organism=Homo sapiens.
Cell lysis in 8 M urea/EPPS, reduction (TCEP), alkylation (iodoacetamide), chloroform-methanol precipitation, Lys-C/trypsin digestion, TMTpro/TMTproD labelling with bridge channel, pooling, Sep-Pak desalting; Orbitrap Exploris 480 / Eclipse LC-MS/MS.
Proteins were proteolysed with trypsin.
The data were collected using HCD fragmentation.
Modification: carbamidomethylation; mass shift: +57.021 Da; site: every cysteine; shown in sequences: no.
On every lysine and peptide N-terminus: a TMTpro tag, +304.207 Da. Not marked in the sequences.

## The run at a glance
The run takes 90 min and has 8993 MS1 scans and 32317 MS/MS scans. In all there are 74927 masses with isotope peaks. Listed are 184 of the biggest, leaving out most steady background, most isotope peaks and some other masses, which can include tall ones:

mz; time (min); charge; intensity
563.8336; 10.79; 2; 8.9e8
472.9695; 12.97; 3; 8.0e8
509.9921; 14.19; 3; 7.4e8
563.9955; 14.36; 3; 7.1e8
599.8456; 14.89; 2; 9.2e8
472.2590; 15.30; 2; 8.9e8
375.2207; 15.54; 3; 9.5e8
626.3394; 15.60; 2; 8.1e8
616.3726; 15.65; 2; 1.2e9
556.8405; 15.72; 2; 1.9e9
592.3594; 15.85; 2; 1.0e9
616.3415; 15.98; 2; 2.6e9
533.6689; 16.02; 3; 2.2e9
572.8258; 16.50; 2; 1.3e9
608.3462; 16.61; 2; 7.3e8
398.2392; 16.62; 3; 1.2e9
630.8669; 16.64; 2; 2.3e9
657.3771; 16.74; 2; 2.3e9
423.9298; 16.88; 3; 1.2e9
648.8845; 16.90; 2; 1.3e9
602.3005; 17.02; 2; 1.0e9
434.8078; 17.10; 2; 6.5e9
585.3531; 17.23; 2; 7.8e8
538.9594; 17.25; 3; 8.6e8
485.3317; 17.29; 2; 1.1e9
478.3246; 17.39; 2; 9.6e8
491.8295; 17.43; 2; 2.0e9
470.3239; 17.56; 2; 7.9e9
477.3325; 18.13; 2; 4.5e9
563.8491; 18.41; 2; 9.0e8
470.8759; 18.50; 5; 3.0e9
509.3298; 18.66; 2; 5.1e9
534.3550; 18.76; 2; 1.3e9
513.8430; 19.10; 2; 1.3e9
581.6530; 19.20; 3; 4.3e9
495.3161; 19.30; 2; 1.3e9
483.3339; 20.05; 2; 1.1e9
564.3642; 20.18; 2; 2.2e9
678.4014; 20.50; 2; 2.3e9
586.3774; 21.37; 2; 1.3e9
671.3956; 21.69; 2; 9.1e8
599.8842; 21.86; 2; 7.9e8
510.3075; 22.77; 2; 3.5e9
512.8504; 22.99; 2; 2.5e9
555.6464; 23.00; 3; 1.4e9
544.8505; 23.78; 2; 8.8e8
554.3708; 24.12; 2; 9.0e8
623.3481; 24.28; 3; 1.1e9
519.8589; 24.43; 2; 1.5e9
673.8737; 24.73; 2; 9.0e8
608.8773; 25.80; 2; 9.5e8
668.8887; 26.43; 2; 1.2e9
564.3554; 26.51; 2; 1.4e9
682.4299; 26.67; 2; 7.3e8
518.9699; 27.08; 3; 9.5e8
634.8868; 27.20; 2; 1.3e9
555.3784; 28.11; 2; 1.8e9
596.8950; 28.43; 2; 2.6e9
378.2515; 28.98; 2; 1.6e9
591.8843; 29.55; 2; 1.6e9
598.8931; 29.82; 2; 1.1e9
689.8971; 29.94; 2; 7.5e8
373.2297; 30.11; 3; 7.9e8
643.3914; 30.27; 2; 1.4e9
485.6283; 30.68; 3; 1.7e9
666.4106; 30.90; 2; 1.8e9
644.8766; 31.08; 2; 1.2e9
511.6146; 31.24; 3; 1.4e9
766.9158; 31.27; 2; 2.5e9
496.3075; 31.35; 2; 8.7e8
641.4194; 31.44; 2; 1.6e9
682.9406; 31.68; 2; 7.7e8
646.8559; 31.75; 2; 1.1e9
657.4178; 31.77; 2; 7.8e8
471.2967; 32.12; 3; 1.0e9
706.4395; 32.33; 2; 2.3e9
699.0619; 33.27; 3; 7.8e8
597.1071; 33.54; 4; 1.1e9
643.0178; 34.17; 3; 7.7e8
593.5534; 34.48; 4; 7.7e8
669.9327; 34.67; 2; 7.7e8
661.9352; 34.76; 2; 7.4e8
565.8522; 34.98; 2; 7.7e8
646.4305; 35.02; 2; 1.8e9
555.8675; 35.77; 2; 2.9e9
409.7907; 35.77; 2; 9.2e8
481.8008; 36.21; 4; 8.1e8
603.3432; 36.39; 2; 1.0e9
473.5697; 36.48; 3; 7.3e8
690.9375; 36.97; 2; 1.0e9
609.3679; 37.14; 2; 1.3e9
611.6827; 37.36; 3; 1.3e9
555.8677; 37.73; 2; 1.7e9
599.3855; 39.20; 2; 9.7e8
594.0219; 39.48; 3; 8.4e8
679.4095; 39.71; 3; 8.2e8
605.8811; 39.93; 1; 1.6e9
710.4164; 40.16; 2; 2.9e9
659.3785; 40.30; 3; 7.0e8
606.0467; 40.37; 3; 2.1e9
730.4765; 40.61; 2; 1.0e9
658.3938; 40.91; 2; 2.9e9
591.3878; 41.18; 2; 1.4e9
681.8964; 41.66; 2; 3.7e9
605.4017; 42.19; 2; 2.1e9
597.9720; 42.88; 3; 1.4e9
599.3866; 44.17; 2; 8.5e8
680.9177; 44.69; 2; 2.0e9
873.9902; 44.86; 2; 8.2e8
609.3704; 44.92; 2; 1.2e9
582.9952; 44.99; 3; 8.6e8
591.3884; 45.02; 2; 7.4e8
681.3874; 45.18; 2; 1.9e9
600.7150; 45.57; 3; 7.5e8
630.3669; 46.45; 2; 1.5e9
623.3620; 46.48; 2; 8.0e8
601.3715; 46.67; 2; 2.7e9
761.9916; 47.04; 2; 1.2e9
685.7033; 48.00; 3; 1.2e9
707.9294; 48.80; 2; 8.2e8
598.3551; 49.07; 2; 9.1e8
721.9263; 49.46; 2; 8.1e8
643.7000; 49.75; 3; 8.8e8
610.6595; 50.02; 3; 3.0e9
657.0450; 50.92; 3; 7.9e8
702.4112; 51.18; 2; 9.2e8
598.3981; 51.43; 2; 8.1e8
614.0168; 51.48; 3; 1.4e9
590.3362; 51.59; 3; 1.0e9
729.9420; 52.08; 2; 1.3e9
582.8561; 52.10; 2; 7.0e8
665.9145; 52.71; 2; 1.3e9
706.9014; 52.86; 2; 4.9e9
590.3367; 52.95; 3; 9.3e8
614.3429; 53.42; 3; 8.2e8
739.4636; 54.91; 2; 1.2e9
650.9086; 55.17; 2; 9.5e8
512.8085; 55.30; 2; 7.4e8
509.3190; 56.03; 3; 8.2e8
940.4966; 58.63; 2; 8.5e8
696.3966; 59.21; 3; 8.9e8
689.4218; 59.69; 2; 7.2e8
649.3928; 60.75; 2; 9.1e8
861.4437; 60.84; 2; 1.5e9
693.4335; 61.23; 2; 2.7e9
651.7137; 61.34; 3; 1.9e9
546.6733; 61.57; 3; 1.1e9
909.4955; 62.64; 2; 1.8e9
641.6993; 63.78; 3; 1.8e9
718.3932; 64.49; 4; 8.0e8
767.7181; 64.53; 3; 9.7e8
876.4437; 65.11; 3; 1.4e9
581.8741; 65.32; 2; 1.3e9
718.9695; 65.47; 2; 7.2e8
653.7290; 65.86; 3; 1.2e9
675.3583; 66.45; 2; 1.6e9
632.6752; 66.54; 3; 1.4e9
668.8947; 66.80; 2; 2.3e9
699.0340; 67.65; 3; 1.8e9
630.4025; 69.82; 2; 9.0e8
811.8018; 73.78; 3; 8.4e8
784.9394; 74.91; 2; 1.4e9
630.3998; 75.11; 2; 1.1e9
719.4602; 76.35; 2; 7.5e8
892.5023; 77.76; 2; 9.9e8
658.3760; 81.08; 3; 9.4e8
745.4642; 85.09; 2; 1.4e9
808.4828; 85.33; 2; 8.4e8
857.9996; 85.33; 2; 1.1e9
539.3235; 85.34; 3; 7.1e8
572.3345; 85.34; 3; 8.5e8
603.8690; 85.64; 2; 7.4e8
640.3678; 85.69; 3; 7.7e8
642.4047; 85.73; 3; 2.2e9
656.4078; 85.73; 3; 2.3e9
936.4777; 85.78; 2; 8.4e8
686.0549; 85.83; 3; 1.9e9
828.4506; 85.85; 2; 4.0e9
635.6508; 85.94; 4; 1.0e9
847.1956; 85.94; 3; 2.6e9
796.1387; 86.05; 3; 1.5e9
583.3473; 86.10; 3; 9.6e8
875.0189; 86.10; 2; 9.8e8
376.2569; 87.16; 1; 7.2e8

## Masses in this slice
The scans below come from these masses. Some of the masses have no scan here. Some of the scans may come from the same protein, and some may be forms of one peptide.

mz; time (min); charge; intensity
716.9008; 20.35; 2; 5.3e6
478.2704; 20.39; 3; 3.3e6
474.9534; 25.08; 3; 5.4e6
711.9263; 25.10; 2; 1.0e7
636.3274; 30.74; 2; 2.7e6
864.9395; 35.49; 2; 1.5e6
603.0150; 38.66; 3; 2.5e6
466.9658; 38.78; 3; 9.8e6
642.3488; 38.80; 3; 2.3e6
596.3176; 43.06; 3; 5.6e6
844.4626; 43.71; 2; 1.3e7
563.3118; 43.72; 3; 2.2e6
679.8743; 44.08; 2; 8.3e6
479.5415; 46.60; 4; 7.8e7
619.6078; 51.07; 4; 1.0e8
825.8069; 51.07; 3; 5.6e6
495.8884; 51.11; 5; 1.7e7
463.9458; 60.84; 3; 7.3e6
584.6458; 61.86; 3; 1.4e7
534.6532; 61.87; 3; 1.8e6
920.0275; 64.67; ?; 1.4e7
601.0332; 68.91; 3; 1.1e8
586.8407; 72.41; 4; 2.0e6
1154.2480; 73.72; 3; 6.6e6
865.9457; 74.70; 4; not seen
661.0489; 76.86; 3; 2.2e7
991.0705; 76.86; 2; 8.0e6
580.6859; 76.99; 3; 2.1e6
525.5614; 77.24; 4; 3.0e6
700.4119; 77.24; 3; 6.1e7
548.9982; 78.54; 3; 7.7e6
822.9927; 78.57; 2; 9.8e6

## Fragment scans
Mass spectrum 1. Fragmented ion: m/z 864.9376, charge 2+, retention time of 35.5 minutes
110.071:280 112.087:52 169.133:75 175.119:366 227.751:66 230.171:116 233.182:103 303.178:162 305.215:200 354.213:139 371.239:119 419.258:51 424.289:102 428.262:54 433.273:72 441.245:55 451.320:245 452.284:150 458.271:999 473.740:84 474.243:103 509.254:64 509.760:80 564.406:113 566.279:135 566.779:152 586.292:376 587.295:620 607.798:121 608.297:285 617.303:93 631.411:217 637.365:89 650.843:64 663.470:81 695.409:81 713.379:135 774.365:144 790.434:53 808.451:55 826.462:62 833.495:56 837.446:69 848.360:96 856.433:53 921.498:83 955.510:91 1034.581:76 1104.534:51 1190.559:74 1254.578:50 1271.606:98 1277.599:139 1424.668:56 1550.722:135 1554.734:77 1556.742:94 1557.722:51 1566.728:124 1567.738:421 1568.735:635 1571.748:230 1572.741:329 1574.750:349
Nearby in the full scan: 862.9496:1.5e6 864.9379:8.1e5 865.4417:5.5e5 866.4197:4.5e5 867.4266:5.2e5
Suggested sequence: FSSSIENSDSPVR (0.99)
Matched peaks:
| m/z | ion |
|---|---|
| 458.27 | y4 |
| 175.12 | y1 |
| 305.22 | cleaved tag |
| 452.28 | b1 |
| 774.37 | y7 |
| 1277.60 | y12 |
| 354.21 | y3-NH3 |
| 713.38 | b4 |
| 371.24 | y3 |
| 424.29 | a1 |
| 1271.61 | b9 |
| 955.51 | b6 |
| 1190.56 | y11 |
| 826.46 | b5 |
| 441.25 | y4-NH3 |
| 808.45 | b5-H2O |
| 856.43 | precursor-NH3(2+) |
| 112.09 | immonium R-NH3 |
| 1254.58 | b9-NH3 |

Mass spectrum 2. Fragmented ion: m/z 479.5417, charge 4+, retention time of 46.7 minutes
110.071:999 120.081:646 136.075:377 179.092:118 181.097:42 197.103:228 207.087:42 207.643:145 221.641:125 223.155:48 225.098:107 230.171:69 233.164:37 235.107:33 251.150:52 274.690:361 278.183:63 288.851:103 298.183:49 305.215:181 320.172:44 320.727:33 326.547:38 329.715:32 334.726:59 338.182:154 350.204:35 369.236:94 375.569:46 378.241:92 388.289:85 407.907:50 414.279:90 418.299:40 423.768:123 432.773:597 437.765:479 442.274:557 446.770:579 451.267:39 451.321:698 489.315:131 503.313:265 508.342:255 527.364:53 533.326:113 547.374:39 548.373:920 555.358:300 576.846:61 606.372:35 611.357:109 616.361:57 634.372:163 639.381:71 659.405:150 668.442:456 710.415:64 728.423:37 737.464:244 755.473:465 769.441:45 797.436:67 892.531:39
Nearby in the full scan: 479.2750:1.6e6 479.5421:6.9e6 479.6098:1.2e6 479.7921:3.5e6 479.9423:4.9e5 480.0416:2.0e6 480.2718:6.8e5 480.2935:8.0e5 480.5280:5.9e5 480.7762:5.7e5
Suggested sequence: HIISHLFSQPK (0.99)
Matched peaks:
| m/z | ion |
|---|---|
| 110.07 | immonium H |
| 548.37 | y2 |
| 451.32 | y1 |
| 120.08 | immonium F |
| 446.77 | b5(2+) |
| 442.27 | b1 |
| 437.77 | b5-H2O(2+) |
| 755.47 | b4 |
| 668.44 | b3 |
| 274.69 | y2(2+) |
| 555.36 | b2 |
| 503.31 | b6(2+) |
| 737.46 | b4-H2O |
| 197.10 | int SH-CO |
| 305.22 | cleaved tag |
| 338.18 | int ISH |
| 659.41 | y3-NH3 |
| 221.64 | b1(2+) |
| 611.36 | b8-H2O(2+) |
| 225.10 | int SH |
| 369.24 | b4-H2O(2+) |
| 378.24 | b4(2+) |
| 414.28 | a1 |
| 278.18 | b2(2+) |
| 576.85 | b7(2+) |
| 334.73 | b3(2+) |
| 527.36 | a2 |
| 251.15 | int HL |
| 298.18 | b5(3+) |
| 223.16 | int HL-CO |
| 320.17 | int ISH-H2O |
| 207.09 | int SH-H2O |
| 451.27 | int IISH |
| 892.53 | b5 |
| 235.11 | int FS |

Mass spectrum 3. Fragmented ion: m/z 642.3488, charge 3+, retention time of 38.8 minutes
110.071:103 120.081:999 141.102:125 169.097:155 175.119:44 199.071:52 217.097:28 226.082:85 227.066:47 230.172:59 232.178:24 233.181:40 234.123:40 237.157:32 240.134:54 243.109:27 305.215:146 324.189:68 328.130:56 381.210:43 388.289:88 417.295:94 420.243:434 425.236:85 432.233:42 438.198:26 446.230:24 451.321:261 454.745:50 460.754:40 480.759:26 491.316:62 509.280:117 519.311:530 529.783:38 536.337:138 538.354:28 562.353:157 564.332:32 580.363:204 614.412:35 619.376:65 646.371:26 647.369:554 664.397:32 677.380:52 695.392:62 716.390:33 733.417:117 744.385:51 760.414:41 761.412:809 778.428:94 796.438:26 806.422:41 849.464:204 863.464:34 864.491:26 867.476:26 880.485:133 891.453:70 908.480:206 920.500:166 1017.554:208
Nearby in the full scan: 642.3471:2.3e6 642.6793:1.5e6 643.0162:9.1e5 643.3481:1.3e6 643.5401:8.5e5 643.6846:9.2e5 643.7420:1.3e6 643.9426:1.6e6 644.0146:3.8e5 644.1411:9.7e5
Suggested sequence: not identified

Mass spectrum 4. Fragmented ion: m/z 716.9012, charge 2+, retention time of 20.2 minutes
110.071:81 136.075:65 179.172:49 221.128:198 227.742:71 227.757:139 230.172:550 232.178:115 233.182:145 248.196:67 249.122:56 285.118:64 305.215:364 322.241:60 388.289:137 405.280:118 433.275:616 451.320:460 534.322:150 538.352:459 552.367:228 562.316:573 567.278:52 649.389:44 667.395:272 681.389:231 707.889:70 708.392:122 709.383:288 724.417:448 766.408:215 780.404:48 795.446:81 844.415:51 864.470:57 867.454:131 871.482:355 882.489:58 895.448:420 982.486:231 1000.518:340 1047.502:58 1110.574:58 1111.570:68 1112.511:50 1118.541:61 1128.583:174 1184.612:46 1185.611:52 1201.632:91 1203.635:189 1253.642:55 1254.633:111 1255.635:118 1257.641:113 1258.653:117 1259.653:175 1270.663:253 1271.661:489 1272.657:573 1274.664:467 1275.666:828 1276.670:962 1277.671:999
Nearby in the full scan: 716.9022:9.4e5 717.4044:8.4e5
Suggested sequence: QEFGESK (0.99)
Matched peaks:
| m/z | ion |
|---|---|
| 433.28 | b1 |
| 562.32 | b2 |
| 451.32 | y1 |
| 538.35 | y2 |
| 724.42 | y4 |
| 895.45 | b5 |
| 305.22 | cleaved tag |
| 871.48 | y5 |
| 709.38 | b3 |
| 667.40 | y3 |
| 681.39 | a3 |
| 982.49 | b6 |
| 766.41 | b4 |
| 534.32 | a2 |
| 867.45 | a5 |
| 708.39 | precursor-NH3(2+) |
| 405.28 | a1 |
| 707.89 | precursor-H2O(2+) |
| 649.39 | y3-H2O |

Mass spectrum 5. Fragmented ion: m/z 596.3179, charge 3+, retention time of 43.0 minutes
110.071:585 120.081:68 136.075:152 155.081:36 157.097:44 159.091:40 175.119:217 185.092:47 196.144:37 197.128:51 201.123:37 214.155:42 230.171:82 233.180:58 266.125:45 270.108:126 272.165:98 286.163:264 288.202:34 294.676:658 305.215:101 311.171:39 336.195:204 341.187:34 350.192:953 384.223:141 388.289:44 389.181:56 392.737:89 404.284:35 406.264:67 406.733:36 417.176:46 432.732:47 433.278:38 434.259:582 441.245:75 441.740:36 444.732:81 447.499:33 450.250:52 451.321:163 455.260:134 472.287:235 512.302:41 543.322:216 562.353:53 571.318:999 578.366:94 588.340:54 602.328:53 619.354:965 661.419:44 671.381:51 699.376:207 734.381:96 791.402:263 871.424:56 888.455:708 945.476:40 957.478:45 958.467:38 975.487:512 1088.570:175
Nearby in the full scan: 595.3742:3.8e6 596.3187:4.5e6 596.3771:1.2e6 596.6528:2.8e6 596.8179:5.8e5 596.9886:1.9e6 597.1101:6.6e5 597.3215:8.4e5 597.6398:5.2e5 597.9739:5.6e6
Suggested sequence: EHQISPGDFPSLR (0.99)
Matched peaks:
| m/z | ion |
|---|---|
| 571.32 | b2 |
| 619.35 | y5 |
| 350.19 | b3(2+) |
| 888.46 | y8 |
| 110.07 | immonium H |
| 434.26 | b1 |
| 975.49 | y9 |
| 286.16 | b2(2+) |
| 791.40 | y7 |
| 472.29 | y4 |
| 175.12 | y1 |
| 543.32 | a2 |
| 699.38 | b3 |
| 1088.57 | y10 |
| 455.26 | y4-NH3 |
| 270.11 | int PGD |
| 305.22 | cleaved tag |
| 734.38 | y6 |
| 444.73 | y8(2+) |
| 441.25 | b5-H2O(2+) |
| 120.08 | immonium F |
| 406.26 | a1 |
| 871.42 | y8-NH3 |
| 602.33 | y5-NH3 |
| 450.25 | b5(2+) |
| 671.38 | a3 |
| 185.09 | int SP |
| 417.18 | int PGDF |
| 266.13 | int HQ |
| 957.48 | y9-H2O |
| 157.10 | int SP-CO |
| 958.47 | y9-NH3 |
| 201.12 | int IS |
| 406.73 | b4(2+) |
| 441.74 | b5-NH3(2+) |
| 155.08 | int PG |
| 341.19 | b3-H2O(2+) |
| 288.20 | y2 |

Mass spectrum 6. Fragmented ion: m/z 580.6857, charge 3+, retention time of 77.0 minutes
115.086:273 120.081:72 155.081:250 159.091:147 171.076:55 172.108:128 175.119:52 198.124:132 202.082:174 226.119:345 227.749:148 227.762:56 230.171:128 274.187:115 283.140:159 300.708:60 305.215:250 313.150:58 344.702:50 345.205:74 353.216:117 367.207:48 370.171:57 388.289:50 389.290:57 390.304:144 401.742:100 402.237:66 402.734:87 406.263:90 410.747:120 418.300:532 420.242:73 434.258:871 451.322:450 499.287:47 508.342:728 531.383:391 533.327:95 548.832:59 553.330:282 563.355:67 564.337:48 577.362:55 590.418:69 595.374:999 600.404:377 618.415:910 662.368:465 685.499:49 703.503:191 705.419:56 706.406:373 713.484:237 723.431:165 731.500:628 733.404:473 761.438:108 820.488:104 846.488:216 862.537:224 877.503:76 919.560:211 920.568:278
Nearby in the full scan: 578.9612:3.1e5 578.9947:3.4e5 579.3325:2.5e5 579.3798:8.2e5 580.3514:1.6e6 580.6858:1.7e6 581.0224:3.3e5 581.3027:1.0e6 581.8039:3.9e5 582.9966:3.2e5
Suggested sequence: ILSLMGPQSGK with an M+1 precursor (0.99)
Matched peaks:
| m/z | ion |
|---|---|
| 595.37 | y3 |
| 618.42 | b3 |
| 508.34 | y2 |
| 731.50 | b4 |
| 418.30 | b1 |
| 451.32 | y1 |
| 531.38 | b2 |
| 600.40 | b3-H2O |
| 706.41 | y4-NH3 |
| 226.12 | int PQ |
| 920.57 | b6 isotope |
| 155.08 | int GP |
| 305.22 | cleaved tag |
| 713.48 | b4-H2O |
| 862.54 | b5 |
| 919.56 | b6 |
| 703.50 | a4 |
| 723.43 | y4 |
| 283.14 | int GPQ |
| 390.30 | a1 |
| 198.12 | int PQ-CO |
| 410.75 | y5(2+) |
| 353.22 | y4-H2O(2+) |
| 820.49 | y5 |
| 401.74 | y5-H2O(2+) |
| 877.50 | y6 |
| 590.42 | a3 |
| 402.24 | y5-NH3(2+) |
| 313.15 | int PQS |
| 370.17 | int GPQS |
| 705.42 | y4-H2O |
| 577.36 | y3-H2O |

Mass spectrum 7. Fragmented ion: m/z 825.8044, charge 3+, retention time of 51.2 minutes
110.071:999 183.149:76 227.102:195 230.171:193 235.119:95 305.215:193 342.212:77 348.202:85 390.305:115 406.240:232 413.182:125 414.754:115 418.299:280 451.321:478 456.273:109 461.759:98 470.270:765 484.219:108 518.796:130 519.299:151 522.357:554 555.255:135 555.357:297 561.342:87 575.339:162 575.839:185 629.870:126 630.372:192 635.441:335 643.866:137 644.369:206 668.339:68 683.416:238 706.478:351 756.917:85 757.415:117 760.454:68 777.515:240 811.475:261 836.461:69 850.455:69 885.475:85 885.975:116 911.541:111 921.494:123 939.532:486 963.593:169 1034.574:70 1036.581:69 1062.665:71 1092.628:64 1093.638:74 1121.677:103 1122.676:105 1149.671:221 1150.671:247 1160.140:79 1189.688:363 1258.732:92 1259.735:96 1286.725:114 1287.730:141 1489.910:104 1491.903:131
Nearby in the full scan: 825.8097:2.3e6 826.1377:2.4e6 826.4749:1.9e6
Suggested sequence: LHQQQPLHPEWAALAK (0.90)
Matched peaks:
| m/z | ion |
|---|---|
| 110.07 | immonium H |
| 470.27 | b5(2+) |
| 522.36 | y2 |
| 939.53 | b5 |
| 451.32 | y1 |
| 1189.69 | y8 |
| 706.48 | y4 |
| 635.44 | y3 |
| 555.36 | b2 |
| 418.30 | b1 |
| 811.48 | b4 |
| 1150.67 | b7 isotope |
| 777.52 | y5 |
| 683.42 | b3 |
| 406.24 | b4(2+) |
| 1149.67 | b7 |
| 644.37 | b8(2+) isotope |
| 227.10 | int PE |
| 305.22 | cleaved tag |
| 575.84 | b7(2+) isotope |
| 963.59 | y6 |
| 575.34 | b7(2+) |
| 519.30 | b6(2+) isotope |
| 1287.73 | b8 isotope |
| 643.87 | b8(2+) |
| 555.26 | int PEWAA |
| 518.80 | b6(2+) |
| 413.18 | int PEW |
| 757.42 | b10(2+) isotope |
| 885.98 | b12(2+) isotope |
| 390.31 | a1 |
| 1286.73 | b8 |
| 911.54 | a5 |
| 484.22 | int PEWA |
| 1122.68 | a7 isotope |
| 1121.68 | a7 |
| 461.76 | b5-NH3(2+) |
| 1259.74 | a8 isotope |
| 235.12 | int HP |
| 1258.73 | a8 |
| 348.20 | int PLH |
| 756.92 | b10(2+) |
| 885.48 | b12(2+) |
| 342.21 | b3(2+) |
| 1093.64 | y7 isotope |
| 1036.58 | b6 |
| 668.34 | int PEWAAL |
| 1092.63 | y7 |

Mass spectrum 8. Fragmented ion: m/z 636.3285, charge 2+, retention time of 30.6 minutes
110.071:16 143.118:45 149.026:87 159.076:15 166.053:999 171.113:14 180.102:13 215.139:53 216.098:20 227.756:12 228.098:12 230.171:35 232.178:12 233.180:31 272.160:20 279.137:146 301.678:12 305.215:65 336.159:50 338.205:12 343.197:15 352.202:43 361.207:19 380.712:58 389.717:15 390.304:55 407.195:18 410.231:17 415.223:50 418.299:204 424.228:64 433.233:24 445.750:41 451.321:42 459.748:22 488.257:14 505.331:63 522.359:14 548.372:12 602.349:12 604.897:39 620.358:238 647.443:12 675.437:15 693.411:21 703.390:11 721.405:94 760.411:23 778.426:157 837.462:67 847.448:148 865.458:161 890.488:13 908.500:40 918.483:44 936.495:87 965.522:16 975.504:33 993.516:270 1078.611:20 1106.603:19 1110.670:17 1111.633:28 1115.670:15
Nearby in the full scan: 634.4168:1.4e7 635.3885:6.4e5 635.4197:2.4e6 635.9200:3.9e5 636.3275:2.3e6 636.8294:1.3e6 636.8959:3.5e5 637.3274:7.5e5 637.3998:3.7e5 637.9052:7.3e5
Suggested sequence: ISDTGSAGLM[+15.9949] (0.99)
Matched peaks:
| m/z | ion |
|---|---|
| 166.05 | y1 |
| 993.52 | b8 |
| 620.36 | b3 |
| 418.30 | b1 |
| 865.46 | b6 |
| 778.43 | b5 |
| 847.45 | b6-H2O |
| 279.14 | y2 |
| 721.41 | b4 |
| 936.50 | b7 |
| 837.46 | a6 |
| 305.22 | cleaved tag |
| 505.33 | b2 |
| 390.30 | a1 |
| 215.14 | y2-CH4SO |
| 336.16 | y3 |
| 143.12 | int GL-CO |
| 918.48 | b7-H2O |
| 908.50 | a7 |
| 975.50 | b8-H2O |
| 760.41 | b5-H2O |
| 693.41 | a4 |
| 1078.61 | a9 |
| 216.10 | int GSA |
| 272.16 | y3-CH4SO |
| 1106.60 | b9 |
| 407.20 | y4 |
| 965.52 | a8 |
| 343.20 | y4-CH4SO |
| 159.08 | int TG |
| 171.11 | int GL |
| 602.35 | b3-H2O |
| 703.39 | b4-H2O |

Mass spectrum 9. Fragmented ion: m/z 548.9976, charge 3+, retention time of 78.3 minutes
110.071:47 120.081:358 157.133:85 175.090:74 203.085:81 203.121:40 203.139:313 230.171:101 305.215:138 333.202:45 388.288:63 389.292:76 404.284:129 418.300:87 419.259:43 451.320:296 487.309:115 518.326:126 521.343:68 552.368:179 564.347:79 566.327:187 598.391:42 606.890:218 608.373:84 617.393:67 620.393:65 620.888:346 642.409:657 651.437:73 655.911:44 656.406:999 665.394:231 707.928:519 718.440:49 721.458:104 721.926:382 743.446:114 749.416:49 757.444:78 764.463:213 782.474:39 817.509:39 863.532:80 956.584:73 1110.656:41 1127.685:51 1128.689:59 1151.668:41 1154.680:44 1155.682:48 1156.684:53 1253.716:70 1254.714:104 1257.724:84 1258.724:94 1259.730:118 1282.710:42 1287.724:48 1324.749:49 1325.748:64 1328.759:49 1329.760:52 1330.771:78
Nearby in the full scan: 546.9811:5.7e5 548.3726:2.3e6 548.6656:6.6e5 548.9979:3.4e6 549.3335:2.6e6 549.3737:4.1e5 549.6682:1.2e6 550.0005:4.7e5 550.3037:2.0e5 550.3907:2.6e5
Suggested sequence: VNVTVRPGLAMAL (0.99)
Matched peaks:
| m/z | ion |
|---|---|
| 656.41 | b10(2+) |
| 721.93 | b11(2+) |
| 620.89 | b9(2+) |
| 203.14 | y2 |
| 305.22 | cleaved tag |
| 404.28 | b1 |
| 518.33 | b2 |
| 487.31 | b6(2+) |
| 564.35 | b8(2+) |
| 757.44 | b12(2+) |
| 956.58 | b6-NH3 |
| 617.39 | b3 |
| 1128.69 | b8 isotope |
| 1127.69 | b8 |
| 718.44 | b4 |
| 1110.66 | b8-NH3 |
| 817.51 | b5 |

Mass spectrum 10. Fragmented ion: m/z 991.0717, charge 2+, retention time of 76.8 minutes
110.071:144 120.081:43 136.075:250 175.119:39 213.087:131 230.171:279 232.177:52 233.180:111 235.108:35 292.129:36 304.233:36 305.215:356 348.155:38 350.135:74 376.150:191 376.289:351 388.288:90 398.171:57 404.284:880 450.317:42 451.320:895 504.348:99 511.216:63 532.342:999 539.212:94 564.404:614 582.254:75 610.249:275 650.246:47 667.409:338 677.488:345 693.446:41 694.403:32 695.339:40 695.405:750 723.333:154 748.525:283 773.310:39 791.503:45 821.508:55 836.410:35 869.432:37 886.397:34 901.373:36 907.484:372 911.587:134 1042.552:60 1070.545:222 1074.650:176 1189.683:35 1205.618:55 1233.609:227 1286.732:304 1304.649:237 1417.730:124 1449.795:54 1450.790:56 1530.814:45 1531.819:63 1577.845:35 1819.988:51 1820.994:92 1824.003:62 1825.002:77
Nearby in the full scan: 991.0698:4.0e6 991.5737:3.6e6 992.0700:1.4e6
Suggested sequence: VQYPDYYAIIK (0.99)
Matched peaks:
| m/z | ion |
|---|---|
| 532.34 | b2 |
| 451.32 | y1 |
| 404.28 | b1 |
| 695.41 | b3 |
| 564.40 | y2 |
| 907.48 | b5 |
| 305.22 | cleaved tag |
| 376.29 | a1 |
| 677.49 | y3 |
| 667.41 | a3 |
| 1286.73 | y8 |
| 748.53 | y4 |
| 610.25 | int PDYYA |
| 136.08 | immonium Y |
| 1304.65 | b8 |
| 1233.61 | b7 |
| 1070.55 | b6 |
| 376.15 | int YPD |
| 1074.65 | y6 |
| 723.33 | int PDYYAI |
| 911.59 | y5 |
| 213.09 | int PD |
| 1417.73 | b9 |
| 504.35 | a2 |
| 539.21 | int YPDY |
| 1531.82 | b10 isotope |
| 1042.55 | a6 |
| 398.17 | int YYA |
| 1450.79 | y9 isotope |
| 1205.62 | a7 |
| 1449.80 | y9 |
| 1530.81 | b10 |
| 292.13 | int QY |
| 1189.68 | y7 |
| 235.11 | int YA |
| 1577.85 | y10 |

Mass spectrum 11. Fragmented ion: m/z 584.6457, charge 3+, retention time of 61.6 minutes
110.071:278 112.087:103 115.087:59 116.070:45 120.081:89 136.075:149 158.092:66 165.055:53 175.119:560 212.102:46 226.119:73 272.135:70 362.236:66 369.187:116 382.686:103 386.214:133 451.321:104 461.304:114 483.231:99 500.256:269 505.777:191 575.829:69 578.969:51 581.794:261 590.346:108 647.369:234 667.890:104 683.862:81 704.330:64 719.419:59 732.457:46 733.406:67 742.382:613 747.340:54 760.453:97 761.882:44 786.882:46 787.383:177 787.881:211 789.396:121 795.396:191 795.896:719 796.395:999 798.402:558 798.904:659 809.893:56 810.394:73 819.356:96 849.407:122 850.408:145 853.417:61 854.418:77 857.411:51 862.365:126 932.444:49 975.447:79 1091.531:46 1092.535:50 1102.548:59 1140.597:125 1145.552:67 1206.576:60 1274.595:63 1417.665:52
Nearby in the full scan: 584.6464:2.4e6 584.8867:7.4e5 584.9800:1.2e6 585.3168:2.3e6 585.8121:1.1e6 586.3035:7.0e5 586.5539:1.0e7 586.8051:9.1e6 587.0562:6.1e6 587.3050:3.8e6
Suggested sequence: no reliable match

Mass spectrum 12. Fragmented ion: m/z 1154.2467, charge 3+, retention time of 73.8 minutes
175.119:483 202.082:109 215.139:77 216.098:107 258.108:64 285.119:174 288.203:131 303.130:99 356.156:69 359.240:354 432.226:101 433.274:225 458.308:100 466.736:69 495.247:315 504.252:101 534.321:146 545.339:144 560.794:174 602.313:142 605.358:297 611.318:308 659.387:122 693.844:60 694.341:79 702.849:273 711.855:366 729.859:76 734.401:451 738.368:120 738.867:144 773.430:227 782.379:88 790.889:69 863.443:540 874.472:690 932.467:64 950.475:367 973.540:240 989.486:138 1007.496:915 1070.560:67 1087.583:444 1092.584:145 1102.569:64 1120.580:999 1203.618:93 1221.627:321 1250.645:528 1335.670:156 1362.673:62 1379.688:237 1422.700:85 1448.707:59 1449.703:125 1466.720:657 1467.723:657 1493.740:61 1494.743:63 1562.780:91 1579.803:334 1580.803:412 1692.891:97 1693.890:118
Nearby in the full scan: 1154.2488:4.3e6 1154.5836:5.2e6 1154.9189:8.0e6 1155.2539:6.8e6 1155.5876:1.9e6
Suggested sequence: QTAEESGITNSASSTLLSEYNVTNNSVALR (0.99)
Matched peaks:
| m/z | ion |
|---|---|
| 1120.58 | b8 |
| 1007.50 | b7 |
| 874.47 | y8 |
| 1466.72 | y13 |
| 1467.72 | y13 isotope |
| 863.44 | b5 |
| 1250.65 | y11 |
| 175.12 | y1 |
| 734.40 | b4 |
| 1087.58 | y10 |
| 1580.80 | y14 isotope |
| 950.48 | b6 |
| 359.24 | y3 |
| 1579.80 | y14 |
| 1221.63 | b9 |
| 605.36 | b3 |
| 973.54 | y9 |
| 1379.69 | y12 |
| 773.43 | y7 |
| 433.27 | b1 |
| 285.12 | int TNS-H2O |
| 1335.67 | b10 |
| 534.32 | b2 |
| 1092.58 | a8 |
| 545.34 | y5 |
| 989.49 | b7-H2O |
| 288.20 | y2 |
| 1449.70 | y13-NH3 |
| 659.39 | y6 |
| 1693.89 | y15 isotope |
| 202.08 | int NS |
| 216.10 | int TN |
| 458.31 | y4 |
| 303.13 | int TNS |
| 1692.89 | y15 |
| 1203.62 | b9-H2O |
| 1422.70 | b11 |
| 215.14 | int IT |
| 1070.56 | y10-NH3 |
| 1102.57 | b8-H2O |
| 932.47 | b6-H2O |
| 1494.74 | b12 isotope |
| 1362.67 | y12-NH3 |
| 1493.74 | b12 |
| 1448.71 | y13-H2O |

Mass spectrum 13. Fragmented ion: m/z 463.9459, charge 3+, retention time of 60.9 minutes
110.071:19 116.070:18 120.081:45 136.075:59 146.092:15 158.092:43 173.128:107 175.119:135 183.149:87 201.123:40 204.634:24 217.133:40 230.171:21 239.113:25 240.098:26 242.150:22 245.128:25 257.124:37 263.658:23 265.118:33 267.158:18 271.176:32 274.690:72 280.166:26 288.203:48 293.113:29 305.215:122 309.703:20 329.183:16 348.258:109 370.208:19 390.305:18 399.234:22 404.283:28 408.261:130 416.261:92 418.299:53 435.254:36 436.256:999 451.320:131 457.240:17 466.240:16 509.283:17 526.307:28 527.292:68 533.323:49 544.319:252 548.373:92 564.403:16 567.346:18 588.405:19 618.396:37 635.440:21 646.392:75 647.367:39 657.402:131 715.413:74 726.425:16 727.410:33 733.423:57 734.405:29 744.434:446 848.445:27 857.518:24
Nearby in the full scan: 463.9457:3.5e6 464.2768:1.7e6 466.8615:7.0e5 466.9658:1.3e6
Suggested sequence: MPISLQQIR (0.99)
Matched peaks:
| m/z | ion |
|---|---|
| 436.26 | b1 |
| 744.43 | y6 |
| 544.32 | y4 |
| 175.12 | y1 |
| 657.40 | y5 |
| 408.26 | a1 |
| 305.22 | cleaved tag |
| 173.13 | int IS-CO |
| 416.26 | y3 |
| 646.39 | b3 |
| 715.41 | b4-H2O |
| 527.29 | y4-NH3 |
| 733.42 | b4 |
| 288.20 | y2 |
| 158.09 | y1-NH3 |
| 201.12 | int IS |
| 257.12 | int QQ |
| 618.40 | a3 |
| 727.41 | y6-NH3 |
| 271.18 | y2-NH3 |
| 526.31 | y4-H2O |
| 857.52 | y7 |
| 242.15 | int LQ |
| 399.23 | y3-NH3 |
| 370.21 | int LQQ |
| 457.24 | int SLQQ |
| 726.43 | y6-H2O |
| 329.18 | int SLQ |

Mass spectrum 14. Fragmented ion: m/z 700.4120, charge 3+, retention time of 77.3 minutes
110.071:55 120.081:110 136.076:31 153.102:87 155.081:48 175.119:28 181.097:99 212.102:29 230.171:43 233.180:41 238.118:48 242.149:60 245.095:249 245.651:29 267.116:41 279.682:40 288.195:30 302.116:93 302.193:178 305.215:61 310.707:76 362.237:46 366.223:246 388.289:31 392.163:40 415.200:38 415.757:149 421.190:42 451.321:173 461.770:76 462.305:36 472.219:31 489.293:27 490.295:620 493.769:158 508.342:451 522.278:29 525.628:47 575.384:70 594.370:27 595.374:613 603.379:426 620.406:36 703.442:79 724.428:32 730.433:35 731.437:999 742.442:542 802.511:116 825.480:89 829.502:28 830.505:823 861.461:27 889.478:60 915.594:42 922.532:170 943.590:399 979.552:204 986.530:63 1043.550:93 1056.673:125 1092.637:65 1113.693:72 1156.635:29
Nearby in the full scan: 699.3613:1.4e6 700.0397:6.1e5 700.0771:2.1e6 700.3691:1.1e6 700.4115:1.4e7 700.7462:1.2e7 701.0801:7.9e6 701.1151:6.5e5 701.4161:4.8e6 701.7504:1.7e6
Suggested sequence: GQIQVILGPM[+15.9949]FSGK (0.99)
Matched peaks:
| m/z | ion |
|---|---|
| 731.44 | b4 |
| 830.51 | b5 |
| 490.30 | b2 |
| 595.37 | y3 |
| 742.44 | y4 |
| 508.34 | y2 |
| 603.38 | b3 |
| 943.59 | b6 |
| 245.10 | int PM[+15.9949] |
| 979.55 | y7-CH4SO |
| 451.32 | y1 |
| 922.53 | y6-CH4SO |
| 493.77 | y6(2+) |
| 1056.67 | b7 |
| 802.51 | a5 |
| 120.08 | immonium F |
| 302.12 | int GPM[+15.9949] |
| 1043.55 | y7 |
| 825.48 | y5-CH4SO |
| 703.44 | a4 |
| 461.77 | y6-CH4SO(2+) |
| 1113.69 | b8 |
| 575.38 | a3 |
| 1092.64 | y8-CH4SO |
| 986.53 | y6 |
| 305.22 | cleaved tag |
| 242.15 | int QI |
| 889.48 | y5 |
| 155.08 | int GP |
| 362.24 | b1 |
| 915.59 | a6 |
| 392.16 | int PM[+15.9949]F |
| 415.20 | int LGPM[+15.9949] |
| 724.43 | y4-H2O |
| 1156.64 | y8 |
| 522.28 | y7(2+) |

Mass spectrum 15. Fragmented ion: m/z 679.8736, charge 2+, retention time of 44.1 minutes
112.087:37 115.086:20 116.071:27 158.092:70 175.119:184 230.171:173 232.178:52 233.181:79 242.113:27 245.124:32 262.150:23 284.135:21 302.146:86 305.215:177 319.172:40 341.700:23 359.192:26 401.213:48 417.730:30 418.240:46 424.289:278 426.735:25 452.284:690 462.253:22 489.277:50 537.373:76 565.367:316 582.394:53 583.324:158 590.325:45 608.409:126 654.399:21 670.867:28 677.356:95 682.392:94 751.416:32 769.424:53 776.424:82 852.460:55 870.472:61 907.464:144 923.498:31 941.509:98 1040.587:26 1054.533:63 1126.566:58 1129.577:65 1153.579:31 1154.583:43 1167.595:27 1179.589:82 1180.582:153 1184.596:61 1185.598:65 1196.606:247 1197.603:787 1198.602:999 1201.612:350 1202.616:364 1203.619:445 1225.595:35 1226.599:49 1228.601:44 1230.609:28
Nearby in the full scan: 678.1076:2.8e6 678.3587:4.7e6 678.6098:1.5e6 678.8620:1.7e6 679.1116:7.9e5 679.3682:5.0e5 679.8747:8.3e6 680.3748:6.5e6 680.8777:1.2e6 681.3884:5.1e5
Suggested sequence: FMVSTAVGSR (0.99)
Matched peaks:
| m/z | ion |
|---|---|
| 452.28 | b1 |
| 424.29 | a1 |
| 175.12 | y1 |
| 305.22 | cleaved tag |
| 583.32 | b2 |
| 907.46 | y9 |
| 941.51 | b6 |
| 677.36 | y7 |
| 682.39 | b3 |
| 302.15 | y3-NH3 |
| 776.42 | y8 |
| 158.09 | y1-NH3 |
| 870.47 | b5 |
| 852.46 | b5-H2O |
| 769.42 | b4 |
| 489.28 | y5 |
| 401.21 | y4-NH3 |
| 418.24 | y4 |
| 590.33 | y6 |
| 319.17 | y3 |
| 112.09 | immonium R-NH3 |
| 751.42 | b4-H2O |
| 245.12 | y2-NH3 |
| 923.50 | b6-H2O |
| 670.87 | precursor-H2O(2+) |
| 359.19 | int VSTA |
| 262.15 | y2 |
| 654.40 | a3 |

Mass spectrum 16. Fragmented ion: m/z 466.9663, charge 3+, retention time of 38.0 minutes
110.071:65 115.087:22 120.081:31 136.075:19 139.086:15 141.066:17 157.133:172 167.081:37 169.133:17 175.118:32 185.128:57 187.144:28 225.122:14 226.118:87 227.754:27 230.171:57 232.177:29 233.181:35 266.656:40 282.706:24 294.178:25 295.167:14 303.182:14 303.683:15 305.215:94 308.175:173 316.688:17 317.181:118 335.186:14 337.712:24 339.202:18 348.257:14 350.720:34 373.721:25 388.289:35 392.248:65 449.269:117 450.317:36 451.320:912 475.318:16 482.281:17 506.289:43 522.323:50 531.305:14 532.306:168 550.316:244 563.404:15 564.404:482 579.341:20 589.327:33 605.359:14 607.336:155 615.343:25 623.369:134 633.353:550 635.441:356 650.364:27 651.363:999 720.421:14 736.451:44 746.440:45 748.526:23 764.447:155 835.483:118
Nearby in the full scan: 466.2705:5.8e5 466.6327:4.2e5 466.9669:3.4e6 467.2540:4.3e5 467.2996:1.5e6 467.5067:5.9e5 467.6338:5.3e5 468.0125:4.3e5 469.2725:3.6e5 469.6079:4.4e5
Suggested sequence: SGTTIALK (0.99)
Matched peaks:
| m/z | ion |
|---|---|
| 651.36 | b4 |
| 451.32 | y1 |
| 633.35 | b4-H2O |
| 564.40 | y2 |
| 635.44 | y3 |
| 550.32 | b3 |
| 157.13 | int IA-CO |
| 532.31 | b3-H2O |
| 764.45 | b5 |
| 623.37 | a4 |
| 835.48 | b6 |
| 449.27 | b2 |
| 305.22 | cleaved tag |
| 392.25 | b1 |
| 185.13 | int IA |
| 522.32 | a3 |
| 746.44 | b5-H2O |
| 736.45 | a5 |
| 282.71 | y2(2+) |
| 748.53 | y4 |

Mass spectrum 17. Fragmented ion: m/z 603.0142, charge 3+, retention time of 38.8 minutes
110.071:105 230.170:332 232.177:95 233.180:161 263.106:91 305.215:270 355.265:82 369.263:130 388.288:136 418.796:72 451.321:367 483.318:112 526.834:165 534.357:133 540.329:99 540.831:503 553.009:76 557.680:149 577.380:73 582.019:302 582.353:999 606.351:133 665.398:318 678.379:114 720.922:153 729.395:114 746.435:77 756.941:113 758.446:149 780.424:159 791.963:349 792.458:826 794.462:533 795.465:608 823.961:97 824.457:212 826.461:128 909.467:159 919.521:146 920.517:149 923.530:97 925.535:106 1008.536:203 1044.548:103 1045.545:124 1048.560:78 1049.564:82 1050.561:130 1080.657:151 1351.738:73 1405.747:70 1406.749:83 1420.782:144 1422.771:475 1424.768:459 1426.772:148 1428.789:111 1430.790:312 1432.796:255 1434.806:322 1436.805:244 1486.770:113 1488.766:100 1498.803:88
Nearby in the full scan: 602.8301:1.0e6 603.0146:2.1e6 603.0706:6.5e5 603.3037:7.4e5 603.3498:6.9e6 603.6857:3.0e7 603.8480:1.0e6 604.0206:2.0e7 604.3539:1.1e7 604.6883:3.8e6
Suggested sequence: KPMDM[+15.9949]EK (0.35)
Matched peaks:
| m/z | ion |
|---|---|
| 540.83 | b4(2+) |
| 451.32 | y1 |
| 1080.66 | b4 |
| 369.26 | b1(2+) |
| 483.32 | b3(2+) |

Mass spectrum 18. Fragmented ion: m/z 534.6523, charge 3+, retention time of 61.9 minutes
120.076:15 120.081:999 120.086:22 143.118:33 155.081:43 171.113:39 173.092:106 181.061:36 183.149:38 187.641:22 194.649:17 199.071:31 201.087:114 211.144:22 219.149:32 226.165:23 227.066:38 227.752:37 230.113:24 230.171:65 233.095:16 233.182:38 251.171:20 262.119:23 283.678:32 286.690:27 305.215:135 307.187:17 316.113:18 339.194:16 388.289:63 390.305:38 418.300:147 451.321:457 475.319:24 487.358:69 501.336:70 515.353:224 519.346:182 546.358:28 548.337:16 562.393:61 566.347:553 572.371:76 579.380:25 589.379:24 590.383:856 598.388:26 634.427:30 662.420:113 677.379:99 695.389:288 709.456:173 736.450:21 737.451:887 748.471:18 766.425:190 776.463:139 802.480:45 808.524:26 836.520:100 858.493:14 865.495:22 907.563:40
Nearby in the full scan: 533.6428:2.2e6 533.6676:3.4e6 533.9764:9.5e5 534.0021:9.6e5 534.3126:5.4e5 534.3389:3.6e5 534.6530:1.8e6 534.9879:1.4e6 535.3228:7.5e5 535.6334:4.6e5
Suggested sequence: LTAFVAEDK (0.99)
Matched peaks:
| m/z | ion |
|---|---|
| 120.08 | immonium F |
| 737.45 | b4 |
| 590.38 | b3 |
| 566.35 | y2 |
| 451.32 | y1 |
| 695.39 | y3 |
| 766.43 | y4 |
| 519.35 | b2 |
| 709.46 | a4 |
| 418.30 | b1 |
| 305.22 | cleaved tag |
| 201.09 | int AE |
| 173.09 | int TA |
| 836.52 | b5 |
| 677.38 | y3-H2O |
| 572.37 | b3-H2O |
| 501.34 | b2-H2O |
| 562.39 | a3 |
| 155.08 | int TA-H2O |
| 907.56 | b6 |
| 171.11 | int VA |
| 390.31 | a1 |
| 143.12 | int VA-CO |
| 283.68 | y2(2+) |
| 808.52 | a5 |
| 226.17 | y1(2+) |
| 865.50 | y5 |
| 316.11 | int AED |
| 548.34 | y2-H2O |
| 339.19 | y3-H2O(2+) |

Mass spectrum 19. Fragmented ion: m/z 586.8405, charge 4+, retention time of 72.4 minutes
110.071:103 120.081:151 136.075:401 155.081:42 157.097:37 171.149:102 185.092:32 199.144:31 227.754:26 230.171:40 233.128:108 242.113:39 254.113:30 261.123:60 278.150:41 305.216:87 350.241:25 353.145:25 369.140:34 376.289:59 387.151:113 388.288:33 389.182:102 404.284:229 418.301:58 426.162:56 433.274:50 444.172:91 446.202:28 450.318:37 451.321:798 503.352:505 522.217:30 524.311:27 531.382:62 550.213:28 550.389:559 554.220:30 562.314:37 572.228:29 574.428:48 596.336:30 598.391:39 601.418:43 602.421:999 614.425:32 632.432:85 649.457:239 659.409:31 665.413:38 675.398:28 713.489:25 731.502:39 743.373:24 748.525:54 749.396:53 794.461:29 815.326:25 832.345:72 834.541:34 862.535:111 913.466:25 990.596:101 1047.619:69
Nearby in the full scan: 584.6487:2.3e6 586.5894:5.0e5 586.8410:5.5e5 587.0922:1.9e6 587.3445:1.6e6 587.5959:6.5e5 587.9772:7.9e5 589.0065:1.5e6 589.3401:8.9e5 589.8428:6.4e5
Suggested sequence: VVVPYQGPSSDYVVVK (0.99)
Matched peaks:
| m/z | ion |
|---|---|
| 602.42 | b3 |
| 451.32 | y1 |
| 550.39 | y2 |
| 503.35 | b2 |
| 136.08 | immonium Y |
| 649.46 | y3 |
| 404.28 | b1 |
| 387.15 | int PSSD |
| 862.54 | b5 |
| 233.13 | int PY-CO |
| 389.18 | int PYQ |
| 171.15 | int VV-CO |
| 990.60 | b6 |
| 305.22 | cleaved tag |
| 632.43 | y3-NH3 |
| 1047.62 | b7 |
| 261.12 | int PY |
| 376.29 | a1 |
| 748.53 | y4 |
| 574.43 | a3 |
| 155.08 | int GP |
| 242.11 | int GPS |
| 731.50 | y4-NH3 |
| 157.10 | int PS-CO |
| 834.54 | a5 |
| 185.09 | int PS |
| 199.14 | int VV |
| 446.20 | int PYQG |
| 550.21 | int PSSDY |

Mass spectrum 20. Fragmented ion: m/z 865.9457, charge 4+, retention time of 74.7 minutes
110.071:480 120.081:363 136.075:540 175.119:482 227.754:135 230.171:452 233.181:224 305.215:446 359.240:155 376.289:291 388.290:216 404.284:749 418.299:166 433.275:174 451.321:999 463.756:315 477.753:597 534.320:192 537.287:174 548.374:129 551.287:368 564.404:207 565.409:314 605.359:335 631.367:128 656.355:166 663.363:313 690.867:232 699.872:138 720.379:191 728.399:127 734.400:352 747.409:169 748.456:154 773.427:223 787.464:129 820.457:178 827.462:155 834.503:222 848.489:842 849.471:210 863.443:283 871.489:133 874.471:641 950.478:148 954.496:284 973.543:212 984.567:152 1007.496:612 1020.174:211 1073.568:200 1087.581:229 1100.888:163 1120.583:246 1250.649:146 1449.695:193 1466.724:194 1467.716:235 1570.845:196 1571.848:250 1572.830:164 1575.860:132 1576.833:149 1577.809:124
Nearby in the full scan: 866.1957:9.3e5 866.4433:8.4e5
Same neutral mass as scan 12, in a different charge state. Recurring here: that scan's y1, y3, y7, y8, y9, y10, y11 and y13.
Suggested sequence: QTAEESGITNSASSTLLSEYNVTNNSVALR (0.90)
Matched peaks:
| m/z | ion |
|---|---|
| 874.47 | y8 |
| 1007.50 | b7 |
| 136.08 | immonium Y |
| 175.12 | y1 |
| 305.22 | cleaved tag |
| 734.40 | b4 |
| 605.36 | b3 |
| 863.44 | b5 |
| 1120.58 | b8 |
| 1467.72 | y13 isotope |
| 1087.58 | y10 |
| 773.43 | y7 |
| 973.54 | y9 |
| 1466.72 | y13 |
| 1449.70 | y13-NH3 |
| 534.32 | b2 |
| 433.28 | b1 |
| 359.24 | y3 |
| 950.48 | b6 |
| 1250.65 | y11 |

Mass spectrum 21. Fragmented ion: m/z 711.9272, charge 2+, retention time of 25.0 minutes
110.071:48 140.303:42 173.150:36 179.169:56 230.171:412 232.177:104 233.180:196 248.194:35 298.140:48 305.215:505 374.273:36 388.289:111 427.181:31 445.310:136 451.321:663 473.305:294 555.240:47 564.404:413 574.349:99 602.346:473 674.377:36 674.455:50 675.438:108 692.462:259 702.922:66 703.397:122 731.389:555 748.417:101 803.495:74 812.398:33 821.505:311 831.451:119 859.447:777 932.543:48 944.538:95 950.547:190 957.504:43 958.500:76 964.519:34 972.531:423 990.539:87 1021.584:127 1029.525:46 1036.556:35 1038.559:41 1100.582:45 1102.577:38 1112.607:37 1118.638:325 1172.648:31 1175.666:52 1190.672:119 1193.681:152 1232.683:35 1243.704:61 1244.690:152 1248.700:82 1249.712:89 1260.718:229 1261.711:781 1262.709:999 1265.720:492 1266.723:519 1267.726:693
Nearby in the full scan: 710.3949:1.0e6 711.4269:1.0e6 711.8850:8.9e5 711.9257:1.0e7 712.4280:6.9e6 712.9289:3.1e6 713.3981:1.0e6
Suggested sequence: PAEEQLK (0.99)
Matched peaks:
| m/z | ion |
|---|---|
| 859.45 | b5 |
| 451.32 | y1 |
| 731.39 | b4 |
| 305.22 | cleaved tag |
| 602.35 | b3 |
| 972.53 | b6 |
| 564.40 | y2 |
| 821.51 | y4 |
| 473.31 | b2 |
| 692.46 | y3 |
| 950.55 | y5 |
| 445.31 | a2 |
| 1021.58 | y6 |
| 703.40 | a4 |
| 831.45 | a5 |
| 675.44 | y3-NH3 |
| 574.35 | a3 |
| 944.54 | a6 |
| 803.50 | y4-H2O |
| 702.92 | precursor-H2O(2+) |
| 674.46 | y3-H2O |
| 932.54 | y5-H2O |
| 374.27 | a1 |

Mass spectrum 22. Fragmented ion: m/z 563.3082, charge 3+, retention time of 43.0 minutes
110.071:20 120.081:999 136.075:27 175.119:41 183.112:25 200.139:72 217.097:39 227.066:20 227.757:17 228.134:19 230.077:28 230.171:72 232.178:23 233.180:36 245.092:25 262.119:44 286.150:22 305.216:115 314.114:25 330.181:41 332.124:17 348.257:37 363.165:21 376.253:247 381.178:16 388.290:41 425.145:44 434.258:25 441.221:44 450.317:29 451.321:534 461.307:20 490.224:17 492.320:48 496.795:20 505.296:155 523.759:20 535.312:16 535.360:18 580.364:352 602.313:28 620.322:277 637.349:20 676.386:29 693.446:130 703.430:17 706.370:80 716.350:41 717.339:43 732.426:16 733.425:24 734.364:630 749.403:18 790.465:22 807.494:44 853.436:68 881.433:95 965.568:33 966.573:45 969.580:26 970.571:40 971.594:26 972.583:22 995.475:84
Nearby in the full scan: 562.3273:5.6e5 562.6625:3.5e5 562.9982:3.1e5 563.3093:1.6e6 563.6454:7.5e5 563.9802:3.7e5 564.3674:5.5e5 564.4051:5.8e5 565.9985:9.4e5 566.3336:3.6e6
Suggested sequence: AEDNFNLEK (0.99)
Matched peaks:
| m/z | ion |
|---|---|
| 120.08 | immonium F |
| 734.36 | b4 |
| 451.32 | y1 |
| 580.36 | y2 |
| 620.32 | b3 |
| 376.25 | b1 |
| 505.30 | b2 |
| 693.45 | y3 |
| 305.22 | cleaved tag |
| 881.43 | b5 |
| 995.48 | b6 |
| 706.37 | a4 |
| 200.14 | int NL-CO |
| 853.44 | a5 |
| 262.12 | int NF |
| 807.49 | y4 |
| 717.34 | b4-NH3 |
| 716.35 | b4-H2O |
| 348.26 | a1 |
| 602.31 | b3-H2O |
| 230.08 | int DN |
| 790.47 | y4-NH3 |
| 228.13 | int NL |

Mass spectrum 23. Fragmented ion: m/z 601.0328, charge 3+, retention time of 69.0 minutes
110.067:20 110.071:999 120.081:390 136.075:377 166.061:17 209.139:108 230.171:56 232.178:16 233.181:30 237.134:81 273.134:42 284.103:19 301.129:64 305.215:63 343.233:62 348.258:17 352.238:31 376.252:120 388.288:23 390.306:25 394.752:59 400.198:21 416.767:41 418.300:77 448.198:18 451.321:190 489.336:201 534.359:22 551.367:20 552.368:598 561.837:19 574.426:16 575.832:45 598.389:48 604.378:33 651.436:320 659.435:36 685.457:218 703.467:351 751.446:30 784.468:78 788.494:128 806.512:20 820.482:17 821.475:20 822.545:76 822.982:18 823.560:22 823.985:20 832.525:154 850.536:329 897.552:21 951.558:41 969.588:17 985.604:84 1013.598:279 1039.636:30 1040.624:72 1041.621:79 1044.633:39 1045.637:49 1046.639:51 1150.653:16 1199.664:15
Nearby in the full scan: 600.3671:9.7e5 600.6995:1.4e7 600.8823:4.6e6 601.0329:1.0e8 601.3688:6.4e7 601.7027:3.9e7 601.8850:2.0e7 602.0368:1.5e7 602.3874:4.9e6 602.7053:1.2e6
Suggested sequence: ALLTFYHVTK (0.99)
Matched peaks:
| m/z | ion |
|---|---|
| 110.07 | immonium H |
| 552.37 | y2 |
| 120.08 | immonium F |
| 136.08 | immonium Y |
| 703.47 | b4 |
| 850.54 | b5 |
| 651.44 | y3 |
| 1013.60 | b6 |
| 685.46 | b4-H2O |
| 489.34 | b2 |
| 451.32 | y1 |
| 832.53 | b5-H2O |
| 788.49 | y4 |
| 376.25 | b1 |
| 209.14 | int HV-CO |
| 985.60 | a6 |
| 237.13 | int HV |
| 822.55 | a5 |
| 301.13 | int YH |
| 305.22 | cleaved tag |
| 394.75 | y4(2+) |
| 575.83 | b7(2+) |
| 273.13 | int YH-CO |
| 951.56 | y5 |
| 534.36 | y2-H2O |
| 400.20 | int YHV |
| 448.20 | int FYH |
| 348.26 | a1 |
| 574.43 | a3 |
| 1150.65 | b7 |
| 1199.66 | y7 |

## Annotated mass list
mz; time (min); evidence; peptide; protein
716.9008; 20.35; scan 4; QEFGESK; MMUT
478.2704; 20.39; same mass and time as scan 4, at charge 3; QEFGESK; MMUT
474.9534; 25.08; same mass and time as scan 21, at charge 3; PAEEQLK; IPO11
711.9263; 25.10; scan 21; PAEEQLK; IPO11
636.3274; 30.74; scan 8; ISDTGSAGLM[+15.9949]; PDIA3
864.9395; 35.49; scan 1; FSSSIENSDSPVR; SVIL
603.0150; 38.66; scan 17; KPMDM[+15.9949]EK (only a guess); PBRM1, if the peptide is right
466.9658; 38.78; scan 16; SGTTIALK; DIAPH1
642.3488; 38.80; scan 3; unknown; -
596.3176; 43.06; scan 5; EHQISPGDFPSLR; EHD1
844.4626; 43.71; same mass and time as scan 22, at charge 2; AEDNFNLEK; PBRM1
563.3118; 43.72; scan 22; AEDNFNLEK; PBRM1
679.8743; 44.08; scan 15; FMVSTAVGSR; SVIL
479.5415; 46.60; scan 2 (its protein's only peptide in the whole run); HIISHLFSQPK; NUP160 (rests on one peptide)
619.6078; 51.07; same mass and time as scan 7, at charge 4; LHQQQPLHPEWAALAK; MMUT
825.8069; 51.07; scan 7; LHQQQPLHPEWAALAK; MMUT
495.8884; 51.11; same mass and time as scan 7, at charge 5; LHQQQPLHPEWAALAK; MMUT
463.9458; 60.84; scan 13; MPISLQQIR; PBRM1
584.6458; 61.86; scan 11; unknown; -
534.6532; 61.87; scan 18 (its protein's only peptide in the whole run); LTAFVAEDK; BLTP2 (rests on one peptide)
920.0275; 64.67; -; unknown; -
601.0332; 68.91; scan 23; ALLTFYHVTK; IPO11
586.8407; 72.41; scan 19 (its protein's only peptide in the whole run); VVVPYQGPSSDYVVVK; SORL1 (rests on one peptide)
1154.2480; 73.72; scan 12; QTAEESGITNSASSTLLSEYNVTNNSVALR; CDC5L
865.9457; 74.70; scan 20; QTAEESGITNSASSTLLSEYNVTNNSVALR; CDC5L
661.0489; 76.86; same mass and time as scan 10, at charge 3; VQYPDYYAIIK; PBRM1
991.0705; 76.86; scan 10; VQYPDYYAIIK; PBRM1
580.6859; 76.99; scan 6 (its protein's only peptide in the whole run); ILSLMGPQSGK with an M+1 precursor; BLTP2 (rests on one peptide)
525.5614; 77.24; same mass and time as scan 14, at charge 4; GQIQVILGPM[+15.9949]FSGK; TK1
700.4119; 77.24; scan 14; GQIQVILGPM[+15.9949]FSGK; TK1
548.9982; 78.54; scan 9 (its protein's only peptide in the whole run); VNVTVRPGLAMAL; DDT (or a close relative) (rests on one peptide)
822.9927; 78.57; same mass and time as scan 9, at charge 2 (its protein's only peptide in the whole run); VNVTVRPGLAMAL; DDT (or a close relative) (rests on one peptide)

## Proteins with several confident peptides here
- Scans 1 and 15: 2 peptides of Supervillin (SVIL, O95425). These scans cover residues 911-923 and 1787-1796 of its 2214 residues.
- Scans 4 and 7: 2 peptides of Methylmalonyl-CoA mutase, mitochondrial (MMUT, P22033). These scans cover residues 33-48 and 589-595 of its 750 residues.
- Scans 6 and 18: 2 peptides of Bridge-like lipid transfer protein family member 2 (BLTP2, Q14667). These scans cover residues 545-555 and 740-748 of its 2235 residues.
- Scans 10, 13 and 22: 3 peptides of Protein polybromo-1 (PBRM1, Q86U86). These scans cover residues 215-225, 426-434 and 1121-1129 of its 1689 residues. Scan 17 may belong here too.
- Scans 21 and 23: 2 peptides of Importin-11 (IPO11, Q9UI26). These scans cover residues 27-33 and 147-156 of its 975 residues.